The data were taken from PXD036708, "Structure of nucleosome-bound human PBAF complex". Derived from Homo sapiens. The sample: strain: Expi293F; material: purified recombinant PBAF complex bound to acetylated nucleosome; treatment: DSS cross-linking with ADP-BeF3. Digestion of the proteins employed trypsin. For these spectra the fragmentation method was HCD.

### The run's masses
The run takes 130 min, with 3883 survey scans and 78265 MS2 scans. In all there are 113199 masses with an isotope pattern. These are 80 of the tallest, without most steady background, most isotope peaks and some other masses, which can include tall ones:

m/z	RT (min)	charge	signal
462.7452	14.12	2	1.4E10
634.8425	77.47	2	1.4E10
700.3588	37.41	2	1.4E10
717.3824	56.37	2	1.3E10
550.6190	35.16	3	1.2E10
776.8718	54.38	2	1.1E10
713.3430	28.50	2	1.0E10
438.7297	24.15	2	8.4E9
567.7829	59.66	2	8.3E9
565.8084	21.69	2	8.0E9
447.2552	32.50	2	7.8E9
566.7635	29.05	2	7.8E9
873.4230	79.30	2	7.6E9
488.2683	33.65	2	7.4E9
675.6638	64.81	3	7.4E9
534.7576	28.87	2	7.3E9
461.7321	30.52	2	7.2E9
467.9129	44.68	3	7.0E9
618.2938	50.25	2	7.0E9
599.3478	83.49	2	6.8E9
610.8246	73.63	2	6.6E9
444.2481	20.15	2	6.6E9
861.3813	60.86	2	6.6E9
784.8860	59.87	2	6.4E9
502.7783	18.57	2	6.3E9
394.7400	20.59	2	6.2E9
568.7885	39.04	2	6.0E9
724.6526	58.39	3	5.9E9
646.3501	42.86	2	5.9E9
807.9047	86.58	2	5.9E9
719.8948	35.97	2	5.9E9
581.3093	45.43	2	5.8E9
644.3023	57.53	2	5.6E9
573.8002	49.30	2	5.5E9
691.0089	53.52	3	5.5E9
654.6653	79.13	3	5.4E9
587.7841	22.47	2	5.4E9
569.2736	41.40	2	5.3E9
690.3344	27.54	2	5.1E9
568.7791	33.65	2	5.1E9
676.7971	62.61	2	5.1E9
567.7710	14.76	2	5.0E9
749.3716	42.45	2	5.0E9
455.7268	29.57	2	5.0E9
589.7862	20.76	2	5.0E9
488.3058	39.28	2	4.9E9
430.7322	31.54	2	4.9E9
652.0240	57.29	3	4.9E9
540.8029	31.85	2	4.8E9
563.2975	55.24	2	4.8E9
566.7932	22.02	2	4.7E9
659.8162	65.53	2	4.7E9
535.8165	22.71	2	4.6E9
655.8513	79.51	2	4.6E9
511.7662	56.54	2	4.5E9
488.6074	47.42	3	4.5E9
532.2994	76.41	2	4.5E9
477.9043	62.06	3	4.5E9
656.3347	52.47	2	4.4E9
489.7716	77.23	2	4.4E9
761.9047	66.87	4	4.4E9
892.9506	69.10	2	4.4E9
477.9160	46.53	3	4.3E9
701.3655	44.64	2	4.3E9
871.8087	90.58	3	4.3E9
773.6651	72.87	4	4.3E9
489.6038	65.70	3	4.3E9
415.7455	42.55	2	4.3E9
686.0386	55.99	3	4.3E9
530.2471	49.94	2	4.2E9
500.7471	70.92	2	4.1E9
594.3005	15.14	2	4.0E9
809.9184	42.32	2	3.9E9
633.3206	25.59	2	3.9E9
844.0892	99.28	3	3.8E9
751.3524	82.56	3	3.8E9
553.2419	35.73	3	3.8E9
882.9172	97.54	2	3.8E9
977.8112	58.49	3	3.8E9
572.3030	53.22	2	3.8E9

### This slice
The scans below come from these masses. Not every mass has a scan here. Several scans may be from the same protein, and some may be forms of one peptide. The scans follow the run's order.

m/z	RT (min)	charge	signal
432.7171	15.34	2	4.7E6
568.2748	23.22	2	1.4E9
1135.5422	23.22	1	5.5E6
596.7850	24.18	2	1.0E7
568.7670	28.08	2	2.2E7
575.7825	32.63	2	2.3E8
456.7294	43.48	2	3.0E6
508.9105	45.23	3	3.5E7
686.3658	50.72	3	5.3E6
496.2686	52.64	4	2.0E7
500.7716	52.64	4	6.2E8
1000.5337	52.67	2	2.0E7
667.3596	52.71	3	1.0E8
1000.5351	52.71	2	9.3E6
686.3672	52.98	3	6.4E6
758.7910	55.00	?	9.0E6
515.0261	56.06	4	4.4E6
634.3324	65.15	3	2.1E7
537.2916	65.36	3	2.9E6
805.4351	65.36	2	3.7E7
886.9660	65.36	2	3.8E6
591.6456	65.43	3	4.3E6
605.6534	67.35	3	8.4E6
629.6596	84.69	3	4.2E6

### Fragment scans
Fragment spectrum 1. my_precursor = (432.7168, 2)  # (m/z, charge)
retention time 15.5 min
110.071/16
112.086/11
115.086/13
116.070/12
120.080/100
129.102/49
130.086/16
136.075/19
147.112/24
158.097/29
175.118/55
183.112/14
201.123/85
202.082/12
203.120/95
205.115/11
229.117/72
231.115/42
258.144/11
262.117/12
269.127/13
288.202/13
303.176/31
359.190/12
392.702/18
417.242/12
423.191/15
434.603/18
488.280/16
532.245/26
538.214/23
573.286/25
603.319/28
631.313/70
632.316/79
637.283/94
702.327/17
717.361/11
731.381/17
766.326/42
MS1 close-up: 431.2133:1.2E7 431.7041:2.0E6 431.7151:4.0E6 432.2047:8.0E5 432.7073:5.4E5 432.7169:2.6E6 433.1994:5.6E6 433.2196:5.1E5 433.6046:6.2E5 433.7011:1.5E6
Peptide: FNSNLNR
Assignment confidence: low, 50%
From: PHD finger protein 10 (PHF10, Q8WUB8), if the peptide is right
What each peak is:
112.09,immonium R-NH3
120.08,immonium F
175.12,y1
262.12,b2
603.32,y5
717.36,y6

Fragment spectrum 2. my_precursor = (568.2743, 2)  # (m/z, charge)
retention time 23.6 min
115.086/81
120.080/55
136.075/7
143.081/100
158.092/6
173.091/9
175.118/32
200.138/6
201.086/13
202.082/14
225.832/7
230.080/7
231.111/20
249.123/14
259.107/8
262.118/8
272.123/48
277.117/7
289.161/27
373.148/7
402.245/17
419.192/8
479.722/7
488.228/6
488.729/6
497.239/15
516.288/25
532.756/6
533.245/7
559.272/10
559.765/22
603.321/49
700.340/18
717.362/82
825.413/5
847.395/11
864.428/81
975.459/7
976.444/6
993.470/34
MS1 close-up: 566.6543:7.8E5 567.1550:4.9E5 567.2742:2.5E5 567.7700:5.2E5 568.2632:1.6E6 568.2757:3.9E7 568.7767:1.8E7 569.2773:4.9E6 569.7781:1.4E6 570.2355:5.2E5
Peptide: AAEFNSNLNR
Assignment confidence: very high, 99%
From: PHD finger protein 10 (PHF10, Q8WUB8)
What each peak is:
115.09,a2
120.08,immonium F
143.08,b2
158.09,y1-NH3
173.09,int(AE-CO)
175.12,y1
201.09,int(AE)
202.08,int(NS)
249.12,int(EF-CO)
259.11,int(EF-H2O)
262.12,int(FN)
272.12,b3
277.12,int(EF)
289.16,y2
402.25,y3
419.19,b4
488.23,y8-H2O++
488.73,y8-NH3++
497.24,y8++
516.29,y4
532.76,y9++
559.27,parent-H2O++
559.77,parent-NH3++
603.32,y5
700.34,y6-NH3
717.36,y6
847.40,b8
864.43,y7
975.46,y8-H2O
976.44,y8-NH3
993.47,y8

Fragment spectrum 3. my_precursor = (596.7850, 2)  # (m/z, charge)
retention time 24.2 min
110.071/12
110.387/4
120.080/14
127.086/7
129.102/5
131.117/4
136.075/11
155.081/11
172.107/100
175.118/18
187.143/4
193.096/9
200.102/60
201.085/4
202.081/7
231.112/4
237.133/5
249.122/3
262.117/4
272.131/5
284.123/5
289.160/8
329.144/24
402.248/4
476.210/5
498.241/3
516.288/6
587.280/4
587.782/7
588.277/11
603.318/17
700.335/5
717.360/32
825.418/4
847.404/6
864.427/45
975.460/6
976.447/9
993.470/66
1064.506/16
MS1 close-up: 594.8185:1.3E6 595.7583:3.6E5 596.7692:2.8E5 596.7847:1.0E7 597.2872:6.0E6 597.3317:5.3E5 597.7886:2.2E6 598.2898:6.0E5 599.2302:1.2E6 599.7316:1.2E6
Against scan 2, the neutral mass is about 57.02 Da heavier. Recurring here: scan 2's y1, y2, y3, y4, y5, y6, y7 and y8. Shifted by that mass: scan 2's b2 to 200.10, b3 to 329.14, b4 to 476.21.
Peptide: [Carbamidomethyl]-AAEFNSNLNR
Assignment confidence: high, 85%
From: PHD finger protein 10 (PHF10, Q8WUB8)
What each peak is:
120.08,immonium F
172.11,a2
175.12,y1
200.10,b2
201.09,int(AE)
202.08,int(NS)
262.12,int(FN)
272.13,y2-NH3
289.16,y2
329.14,b3
402.25,y3
476.21,b4
516.29,y4
587.78,parent-H2O++
588.28,parent-NH3++
603.32,y5
700.34,y6-NH3
717.36,y6
847.40,y7-NH3
864.43,y7
975.46,y8-H2O
976.45,y8-NH3
993.47,y8
1064.51,y9

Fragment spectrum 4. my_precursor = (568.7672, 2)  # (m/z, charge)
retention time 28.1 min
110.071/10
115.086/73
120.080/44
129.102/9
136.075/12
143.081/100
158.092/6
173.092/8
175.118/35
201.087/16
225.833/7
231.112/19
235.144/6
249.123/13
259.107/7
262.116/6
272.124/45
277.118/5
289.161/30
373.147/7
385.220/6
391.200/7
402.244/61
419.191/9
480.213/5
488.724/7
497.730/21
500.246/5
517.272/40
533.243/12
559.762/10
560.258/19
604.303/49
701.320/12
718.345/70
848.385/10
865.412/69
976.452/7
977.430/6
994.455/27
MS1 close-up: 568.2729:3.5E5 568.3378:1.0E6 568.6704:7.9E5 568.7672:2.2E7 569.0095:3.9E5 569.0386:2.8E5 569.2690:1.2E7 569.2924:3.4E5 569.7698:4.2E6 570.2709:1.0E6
Compared with scan 2, this peptide measures about 0.99 Da heavier. Shared peaks include that scan's b2, b3, b4, y1, y2 and y3. Shifted by that mass: scan 2's y4 to 517.27, y5 to 604.30, y6 to 718.35, y7 to 865.41, y8 to 994.46.
Peptide: AAEFNSN[Deamidated]LNR
Assignment confidence: high, 95%
From: PHD finger protein 10 (PHF10, Q8WUB8)
What each peak is:
115.09,a2
120.08,immonium F
143.08,b2
158.09,y1-NH3
173.09,int(AE-CO)
175.12,y1
201.09,int(AE)
249.12,int(EF-CO)
259.11,int(EF-H2O)
262.12,int(FN)
272.12,b3
277.12,int(EF)
289.16,y2
385.22,y3-NH3
402.24,y3
419.19,b4
488.72,y8-H2O++
497.73,y8++
500.25,y4-NH3
517.27,y4
559.76,parent-H2O++
560.26,parent-NH3++
604.30,y5
701.32,y6-NH3
718.35,y6
865.41,y7
976.45,y8-H2O
977.43,y8-NH3
994.46,y8

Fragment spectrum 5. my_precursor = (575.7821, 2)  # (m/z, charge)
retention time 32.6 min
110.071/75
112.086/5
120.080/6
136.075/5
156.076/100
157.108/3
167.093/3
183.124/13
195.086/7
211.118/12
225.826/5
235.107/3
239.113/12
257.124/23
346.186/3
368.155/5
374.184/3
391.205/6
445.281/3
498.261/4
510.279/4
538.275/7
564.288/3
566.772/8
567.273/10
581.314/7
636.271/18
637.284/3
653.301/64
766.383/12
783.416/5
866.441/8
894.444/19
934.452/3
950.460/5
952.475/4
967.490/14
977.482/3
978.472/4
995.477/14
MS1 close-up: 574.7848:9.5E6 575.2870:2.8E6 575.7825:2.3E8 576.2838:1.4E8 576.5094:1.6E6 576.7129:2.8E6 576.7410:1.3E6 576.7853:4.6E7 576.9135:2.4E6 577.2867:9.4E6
Peptide: RAYFDLQTH
Assignment confidence: very high, 99%
From: PHD finger protein 10 (PHF10, Q8WUB8)
What each peak is:
110.07,immonium H
112.09,immonium R-NH3
120.08,immonium F
136.08,immonium Y
156.08,y1
211.12,b2-NH3
235.11,int(AY)
239.11,y2-H2O
257.12,y2
368.16,y3-NH3
374.18,b3-NH3
391.21,b3
498.26,y4
510.28,a4
538.28,b4
566.77,parent-H2O++
567.27,parent-NH3++
636.27,b5-NH3
653.30,b5
766.38,b6
894.44,b7
977.48,b8-H2O
978.47,b8-NH3

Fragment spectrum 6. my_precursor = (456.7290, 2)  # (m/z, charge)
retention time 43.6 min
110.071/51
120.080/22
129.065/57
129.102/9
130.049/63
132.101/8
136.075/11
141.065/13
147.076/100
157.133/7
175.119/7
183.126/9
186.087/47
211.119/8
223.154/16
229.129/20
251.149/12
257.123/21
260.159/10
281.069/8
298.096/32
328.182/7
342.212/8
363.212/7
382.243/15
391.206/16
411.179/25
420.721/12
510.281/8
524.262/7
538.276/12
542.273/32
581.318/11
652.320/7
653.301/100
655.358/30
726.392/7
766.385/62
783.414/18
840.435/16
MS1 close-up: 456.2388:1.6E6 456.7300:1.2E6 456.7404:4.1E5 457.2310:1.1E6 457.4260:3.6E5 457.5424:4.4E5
Relative to scan 5, this peptide measures about 238.11 Da lighter. The peaks in common include scan 5's b3, b4, b5 and b6. Shifted by that mass: scan 5's y4 to 260.16 (y2 here).
Peptide: RAYFDLQ
Assignment confidence: high, 95%
From: PHD finger protein 10 (PHF10, Q8WUB8)
What each peak is:
120.08,immonium F
129.07,y1-H2O
130.05,y1-NH3
136.08,immonium Y
147.08,y1
211.12,b2-NH3
260.16,y2
363.21,a3
391.21,b3
510.28,a4
538.28,b4
653.30,b5
766.39,b6

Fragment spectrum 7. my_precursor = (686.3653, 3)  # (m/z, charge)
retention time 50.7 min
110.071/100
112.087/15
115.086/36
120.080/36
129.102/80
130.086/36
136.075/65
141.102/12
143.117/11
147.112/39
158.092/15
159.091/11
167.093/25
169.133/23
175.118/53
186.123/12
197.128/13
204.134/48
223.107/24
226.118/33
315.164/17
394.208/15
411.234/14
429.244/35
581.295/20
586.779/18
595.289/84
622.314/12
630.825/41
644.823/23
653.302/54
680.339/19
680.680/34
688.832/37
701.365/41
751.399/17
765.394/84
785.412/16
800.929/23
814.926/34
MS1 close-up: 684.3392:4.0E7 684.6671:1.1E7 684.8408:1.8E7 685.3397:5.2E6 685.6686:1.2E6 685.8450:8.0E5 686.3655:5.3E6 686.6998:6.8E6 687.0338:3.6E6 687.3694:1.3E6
Peptide: RAYFDLQTH[Carbamidomethyl]VIQVPQGK
Assignment confidence: moderate, 70%
From: PHD finger protein 10 (PHF10, Q8WUB8), if the peptide is right
What each peak is:
110.07,immonium H
112.09,immonium R-NH3
120.08,immonium F
129.10,y1-H2O
130.09,y1-NH3
136.08,immonium Y
147.11,y1
169.13,int(VP-CO)
186.12,y2-H2O
197.13,int(VP)
204.13,y2
226.12,int(PQ)
315.16,y3-NH3
411.23,y4-H2O
429.24,y4
586.78,b9-NH3++
595.29,b9++
644.82,b10++
653.30,b5
701.37,b11++
765.39,b12++
814.93,b13++

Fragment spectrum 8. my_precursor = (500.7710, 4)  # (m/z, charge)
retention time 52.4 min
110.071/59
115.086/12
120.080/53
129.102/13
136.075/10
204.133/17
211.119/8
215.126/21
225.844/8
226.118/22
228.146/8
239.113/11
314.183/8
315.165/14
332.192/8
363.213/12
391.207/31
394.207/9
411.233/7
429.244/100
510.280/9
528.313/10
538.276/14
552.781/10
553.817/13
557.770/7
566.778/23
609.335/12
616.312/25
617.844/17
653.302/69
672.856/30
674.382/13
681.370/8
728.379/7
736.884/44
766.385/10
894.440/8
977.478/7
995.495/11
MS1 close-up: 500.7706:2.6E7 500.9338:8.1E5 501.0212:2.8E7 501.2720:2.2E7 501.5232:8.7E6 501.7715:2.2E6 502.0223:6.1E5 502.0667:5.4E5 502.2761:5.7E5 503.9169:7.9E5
Compared with scan 5, this peptide measures about 849.51 Da heavier. Recurring here: scan 5's b3, b4, b5, b6 and b7.
Peptide: RAYFDLQTHVIQVPQGK
Assignment confidence: very high, 99%
From: PHD finger protein 10 (PHF10, Q8WUB8)
What each peak is:
110.07,immonium H
120.08,immonium F
129.10,y1-H2O
136.08,immonium Y
204.13,y2
211.12,b2-NH3
215.13,y4++
226.12,int(PQ)
228.15,b2
239.11,int(TH)
314.18,y3-H2O
315.17,y3-NH3
332.19,y3
363.21,a3
391.21,b3
411.23,y4-H2O
429.24,y4
510.28,a4
528.31,y5
538.28,b4
553.82,y10++
557.77,b9-H2O++
566.78,b9++
609.34,y11-NH3++
616.31,b10++
617.84,y11++
653.30,b5
672.86,b11++
674.38,y12++
736.88,b12++
766.39,b6
894.44,b7
977.48,b8-H2O
995.50,b8

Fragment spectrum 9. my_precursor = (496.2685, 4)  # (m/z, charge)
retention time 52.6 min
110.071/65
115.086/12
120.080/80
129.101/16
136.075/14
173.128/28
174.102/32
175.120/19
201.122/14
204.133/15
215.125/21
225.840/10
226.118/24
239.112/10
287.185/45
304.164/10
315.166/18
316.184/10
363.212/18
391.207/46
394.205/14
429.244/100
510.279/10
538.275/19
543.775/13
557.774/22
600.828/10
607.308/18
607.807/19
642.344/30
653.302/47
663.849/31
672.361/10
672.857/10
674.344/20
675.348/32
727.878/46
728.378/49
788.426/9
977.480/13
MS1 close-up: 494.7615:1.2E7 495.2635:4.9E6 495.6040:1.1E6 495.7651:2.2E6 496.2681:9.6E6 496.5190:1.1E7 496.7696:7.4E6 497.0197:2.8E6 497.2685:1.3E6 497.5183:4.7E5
Compared with scan 8, the neutral mass is about 18.01 Da lighter. Shared peaks include scan 8's b3, b4, b5, y2, y4 and y4++. Shifted by that mass, divided by the ion's charge: that scan's b8 to 977.48, b9++ to 557.77, b10++ to 607.31, b11++ to 663.85, b12++ to 727.88.
Peptide: RAYFDLQT[Dehydrated]HVIQVPQGK
Assignment confidence: high, 85%
From: PHD finger protein 10 (PHF10, Q8WUB8)
What each peak is:
110.07,immonium H
120.08,immonium F
129.10,y1-H2O
136.08,immonium Y
204.13,y2
215.13,y4++
226.12,int(PQ)
315.17,y3-NH3
363.21,a3
391.21,b3
429.24,y4
510.28,a4
538.28,b4
557.77,b9++
607.31,b10++
607.81,b10++ 13C
653.30,b5
663.85,b11++
727.88,b12++
728.38,b12++ 13C
977.48,b8

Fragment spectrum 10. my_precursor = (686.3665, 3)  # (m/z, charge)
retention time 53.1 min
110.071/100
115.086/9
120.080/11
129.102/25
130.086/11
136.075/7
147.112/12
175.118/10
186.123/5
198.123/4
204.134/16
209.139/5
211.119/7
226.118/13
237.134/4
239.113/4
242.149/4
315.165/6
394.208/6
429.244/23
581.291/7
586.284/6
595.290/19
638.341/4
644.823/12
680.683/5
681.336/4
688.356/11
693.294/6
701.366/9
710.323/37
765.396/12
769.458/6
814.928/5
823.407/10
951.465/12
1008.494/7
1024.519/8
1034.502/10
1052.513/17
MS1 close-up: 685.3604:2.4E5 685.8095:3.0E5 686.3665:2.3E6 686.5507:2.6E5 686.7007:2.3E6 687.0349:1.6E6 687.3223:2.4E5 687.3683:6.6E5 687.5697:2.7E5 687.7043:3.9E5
Peptide: RAYFD[Carbamidomethyl]LQTHVIQVPQGK
Assignment confidence: very low, 35%
Other possibilities: [Carbamidomethyl]-RAYFDLQTHVIQVPQGK (very low, 30%)
From: PHD finger protein 10 (PHF10, Q8WUB8), if the peptide is right
What each peak is (first sequence):
110.07,immonium H
120.08,immonium F
129.10,y1-H2O
130.09,y1-NH3
136.08,immonium Y
147.11,y1
186.12,y2-H2O
198.12,int(PQ-CO)
204.13,y2
209.14,int(HV-CO)
211.12,b2-NH3
226.12,int(PQ)
237.13,int(HV)
239.11,int(TH)
242.15,int(LQ)
315.17,y3-NH3
429.24,y4
586.28,b9-H2O++
595.29,b9++
644.82,b10++
693.29,b5-NH3
701.37,b11++
710.32,b5
765.40,b12++
769.46,y7
814.93,b13++
823.41,b6
951.47,b7
1024.52,a8
1034.50,b8-H2O
1052.51,b8

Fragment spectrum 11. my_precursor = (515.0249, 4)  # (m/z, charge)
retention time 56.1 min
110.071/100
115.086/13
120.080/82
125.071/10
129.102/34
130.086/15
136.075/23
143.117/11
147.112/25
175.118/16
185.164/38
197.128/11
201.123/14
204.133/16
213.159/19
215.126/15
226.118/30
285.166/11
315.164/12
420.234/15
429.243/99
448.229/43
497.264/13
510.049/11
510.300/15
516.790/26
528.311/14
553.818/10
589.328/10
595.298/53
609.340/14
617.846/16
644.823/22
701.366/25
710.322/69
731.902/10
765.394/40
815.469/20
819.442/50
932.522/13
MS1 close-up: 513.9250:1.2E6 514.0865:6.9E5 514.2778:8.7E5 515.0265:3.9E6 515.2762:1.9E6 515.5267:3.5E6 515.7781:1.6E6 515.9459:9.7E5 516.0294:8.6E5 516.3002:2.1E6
Compared with scan 8, the neutral mass is about 57.02 Da heavier. The peaks in common include that scan's y2, y4, y4++, y5, y10++ and y11++. Shifted by that mass, divided by the ion's charge: scan 8's b2 to 285.17, b3 to 448.23, b4 to 595.30, b5 to 710.32, b10++ to 644.82.
Peptide: [Carbamidomethyl]-RAYFDLQTHVIQVPQGK
Assignment confidence: moderate, 70%
From: PHD finger protein 10 (PHF10, Q8WUB8), if the peptide is right
What each peak is:
110.07,immonium H
120.08,immonium F
129.10,y1-H2O
130.09,y1-NH3
136.08,immonium Y
147.11,y1
185.16,int(VI-CO)
197.13,int(VP)
204.13,y2
213.16,int(VI)
215.13,y4++
226.12,int(PQ)
285.17,b2
315.16,y3-NH3
420.23,a3
429.24,y4
448.23,b3
528.31,y5
553.82,y10++
595.30,b4
617.85,y11++
644.82,b10++
701.37,b11++
710.32,b5
731.90,y13++
765.39,b12++

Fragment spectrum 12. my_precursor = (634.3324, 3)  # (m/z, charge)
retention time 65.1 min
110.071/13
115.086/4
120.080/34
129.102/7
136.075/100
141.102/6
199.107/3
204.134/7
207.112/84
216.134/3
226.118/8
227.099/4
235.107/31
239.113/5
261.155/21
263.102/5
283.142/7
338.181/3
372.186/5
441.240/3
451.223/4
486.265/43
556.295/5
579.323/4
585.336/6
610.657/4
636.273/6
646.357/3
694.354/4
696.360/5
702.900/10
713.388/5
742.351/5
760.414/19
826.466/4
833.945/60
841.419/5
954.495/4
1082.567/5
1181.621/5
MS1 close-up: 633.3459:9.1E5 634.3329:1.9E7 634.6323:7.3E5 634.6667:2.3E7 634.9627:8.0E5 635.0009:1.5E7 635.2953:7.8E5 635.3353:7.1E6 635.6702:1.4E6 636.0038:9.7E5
Peptide: none found

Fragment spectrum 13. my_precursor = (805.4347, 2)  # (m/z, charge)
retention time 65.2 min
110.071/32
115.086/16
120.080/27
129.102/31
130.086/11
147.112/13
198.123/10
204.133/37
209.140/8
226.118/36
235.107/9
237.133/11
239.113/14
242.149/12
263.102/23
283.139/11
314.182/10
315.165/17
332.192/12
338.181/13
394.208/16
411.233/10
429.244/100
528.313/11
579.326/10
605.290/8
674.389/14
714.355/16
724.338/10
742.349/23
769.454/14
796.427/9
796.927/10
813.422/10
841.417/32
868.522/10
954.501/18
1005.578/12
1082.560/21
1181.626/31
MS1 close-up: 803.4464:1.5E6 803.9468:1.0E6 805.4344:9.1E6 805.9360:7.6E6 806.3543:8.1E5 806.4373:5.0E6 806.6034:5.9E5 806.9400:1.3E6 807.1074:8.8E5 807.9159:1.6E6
Relative to scan 8, the neutral mass is about 390.20 Da lighter. The peaks in common include that scan's y2, y3, y4, y5 and y12++. Shifted by that mass: that scan's b5 to 263.10 (b2 here), b8 to 605.29 (b5 here).
Peptide: FDLQTHVIQVPQGK
Assignment confidence: very high, 99%
From: PHD finger protein 10 (PHF10, Q8WUB8)
What each peak is:
110.07,immonium H
120.08,immonium F
129.10,y1-H2O
130.09,y1-NH3
147.11,y1
198.12,int(PQ-CO)
204.13,y2
209.14,int(HV-CO)
226.12,int(PQ)
235.11,a2
237.13,int(HV)
239.11,int(TH)
242.15,int(LQ)
263.10,b2
283.14,int(PQG)
314.18,y3-H2O
315.17,y3-NH3
332.19,y3
338.18,int(THV)
411.23,y4-H2O
429.24,y4
528.31,y5
605.29,b5
674.39,y12++
714.36,a6
724.34,b6-H2O
742.35,b6
769.45,y7
796.43,parent-H2O++
796.93,parent-NH3++
813.42,a7
841.42,b7
868.52,y8
954.50,b8
1005.58,y9
1082.56,b9
1181.63,b10

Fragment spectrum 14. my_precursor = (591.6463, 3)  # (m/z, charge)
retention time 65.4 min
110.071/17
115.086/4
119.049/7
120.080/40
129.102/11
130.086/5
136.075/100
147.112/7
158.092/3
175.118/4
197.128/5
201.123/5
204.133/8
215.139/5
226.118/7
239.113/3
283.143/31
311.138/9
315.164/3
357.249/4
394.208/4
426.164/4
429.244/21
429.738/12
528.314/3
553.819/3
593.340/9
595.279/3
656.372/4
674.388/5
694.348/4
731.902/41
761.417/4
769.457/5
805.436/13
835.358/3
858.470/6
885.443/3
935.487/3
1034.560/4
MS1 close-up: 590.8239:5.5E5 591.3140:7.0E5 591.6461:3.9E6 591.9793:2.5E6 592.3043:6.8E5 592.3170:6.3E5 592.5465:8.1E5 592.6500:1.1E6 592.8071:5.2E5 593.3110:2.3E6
Relative to scan 13, this peptide measures about 163.06 Da heavier. Shared peaks include scan 13's y1, y2, y4, y5, y7 and y12++. Shifted by that mass: that scan's b2 to 426.16 (b3 here).
Peptide: YFDLQTHVIQVPQGK
Assignment confidence: very high, 99%
From: PHD finger protein 10 (PHF10, Q8WUB8)
What each peak is:
110.07,immonium H
120.08,immonium F
129.10,y1-H2O
130.09,y1-NH3
136.08,immonium Y
147.11,y1
197.13,int(VP)
204.13,y2
226.12,int(PQ)
239.11,int(TH)
283.14,a2
311.14,b2
315.16,y3-NH3
426.16,b3
429.24,y4
528.31,y5
553.82,y10++
656.37,y6
674.39,y12++
731.90,y13++
769.46,y7
805.44,y14++

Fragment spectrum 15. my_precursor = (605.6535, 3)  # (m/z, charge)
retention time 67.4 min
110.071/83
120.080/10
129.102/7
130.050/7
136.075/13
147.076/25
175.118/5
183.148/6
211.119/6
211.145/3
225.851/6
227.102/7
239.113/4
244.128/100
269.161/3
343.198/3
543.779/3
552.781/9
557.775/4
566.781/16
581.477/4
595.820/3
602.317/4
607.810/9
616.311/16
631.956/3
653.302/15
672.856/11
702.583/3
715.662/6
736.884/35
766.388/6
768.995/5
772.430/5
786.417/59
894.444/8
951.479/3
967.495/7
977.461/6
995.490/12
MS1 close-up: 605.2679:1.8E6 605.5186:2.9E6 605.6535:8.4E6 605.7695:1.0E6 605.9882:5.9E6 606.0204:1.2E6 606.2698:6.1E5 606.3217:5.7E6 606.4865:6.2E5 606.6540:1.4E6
Compared with scan 8, the neutral mass is about 185.12 Da lighter. The peaks in common include that scan's b5, b6, b7, b8, b9++, b10++, b11++ and b12++. Moved by the same mass: scan 8's y3 to 147.08 (y1 here), y4 to 244.13 (y2 here), y5 to 343.20 (y3 here).
Peptide: RAYFDLQTHVIQVPQ
Assignment confidence: very high, 99%
From: PHD finger protein 10 (PHF10, Q8WUB8)
What each peak is:
110.07,immonium H
120.08,immonium F
130.05,y1-NH3
136.08,immonium Y
147.08,y1
211.12,b2-NH3
227.10,y2-NH3
239.11,int(TH)
244.13,y2
343.20,y3
557.78,b9-H2O++
566.78,b9++
616.31,b10++
653.30,b5
672.86,b11++
736.88,b12++
766.39,b6
786.42,b13++
894.44,b7
967.50,a8
995.49,b8

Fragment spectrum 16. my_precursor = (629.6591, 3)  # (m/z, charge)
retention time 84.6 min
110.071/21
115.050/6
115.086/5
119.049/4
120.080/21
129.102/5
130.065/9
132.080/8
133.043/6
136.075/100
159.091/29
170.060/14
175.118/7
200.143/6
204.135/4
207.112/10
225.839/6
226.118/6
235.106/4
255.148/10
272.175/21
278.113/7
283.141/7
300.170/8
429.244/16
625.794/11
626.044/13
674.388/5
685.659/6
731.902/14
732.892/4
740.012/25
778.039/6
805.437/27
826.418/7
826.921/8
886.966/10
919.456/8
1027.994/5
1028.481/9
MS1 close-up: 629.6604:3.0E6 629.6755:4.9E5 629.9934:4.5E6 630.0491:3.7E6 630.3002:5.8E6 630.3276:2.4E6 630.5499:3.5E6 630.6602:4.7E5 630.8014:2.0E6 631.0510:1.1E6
Peptide: [Carbamyl]-AYFDLQTHVIQVPQGK
Assignment confidence: very low, 35%
From: PHD finger protein 10 (PHF10, Q8WUB8), if the peptide is right
What each peak is:
110.07,immonium H
115.05,b1
120.08,immonium F
129.10,y1-H2O
136.08,immonium Y
204.14,y2
226.12,int(PQ)
278.11,b2
283.14,int(PQG)
429.24,y4
674.39,y12++
731.90,y13++
805.44,y14++
886.97,y15++

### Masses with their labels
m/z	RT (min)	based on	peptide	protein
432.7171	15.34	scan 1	FNSNLNR (only a guess)	PHF10, if the peptide is right
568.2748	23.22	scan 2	AAEFNSNLNR	PHF10
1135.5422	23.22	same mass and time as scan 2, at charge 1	AAEFNSNLNR	PHF10
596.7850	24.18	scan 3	[Carbamidomethyl]-AAEFNSNLNR	PHF10
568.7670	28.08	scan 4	AAEFNSN[Deamidated]LNR	PHF10
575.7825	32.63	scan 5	RAYFDLQTH	PHF10
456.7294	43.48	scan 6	RAYFDLQ	PHF10
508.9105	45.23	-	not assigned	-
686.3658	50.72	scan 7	RAYFDLQTH[Carbamidomethyl]VIQVPQGK (uncertain)	PHF10, if the peptide is right
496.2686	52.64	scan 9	RAYFDLQT[Dehydrated]HVIQVPQGK	PHF10
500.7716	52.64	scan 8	RAYFDLQTHVIQVPQGK	PHF10
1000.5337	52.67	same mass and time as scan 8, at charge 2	RAYFDLQTHVIQVPQGK	PHF10
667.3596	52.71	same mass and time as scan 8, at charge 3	RAYFDLQTHVIQVPQGK	PHF10
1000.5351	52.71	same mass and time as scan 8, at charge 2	RAYFDLQTHVIQVPQGK	PHF10
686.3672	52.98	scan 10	RAYFD[Carbamidomethyl]LQTHVIQVPQGK (only a guess)	PHF10, if the peptide is right
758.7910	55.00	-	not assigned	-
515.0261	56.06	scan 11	[Carbamidomethyl]-RAYFDLQTHVIQVPQGK (uncertain)	PHF10, if the peptide is right
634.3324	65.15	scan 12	not assigned	-
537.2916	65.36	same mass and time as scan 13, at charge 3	FDLQTHVIQVPQGK	PHF10
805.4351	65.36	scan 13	FDLQTHVIQVPQGK	PHF10
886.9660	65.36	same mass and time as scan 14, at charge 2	YFDLQTHVIQVPQGK	PHF10
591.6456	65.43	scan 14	YFDLQTHVIQVPQGK	PHF10
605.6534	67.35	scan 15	RAYFDLQTHVIQVPQ	PHF10
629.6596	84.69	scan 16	[Carbamyl]-AYFDLQTHVIQVPQGK (only a guess)	PHF10, if the peptide is right

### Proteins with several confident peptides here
- Scans 2, 3, 4, 5, 6, 8, 9, 13, 14 and 15: 7 peptides of PHD finger protein 10 (PHF10, Q8WUB8). These scans cover residues 207-216 and 223-239 of its 498 residues. Scans 1, 7, 10, 11 and 16 may belong here too.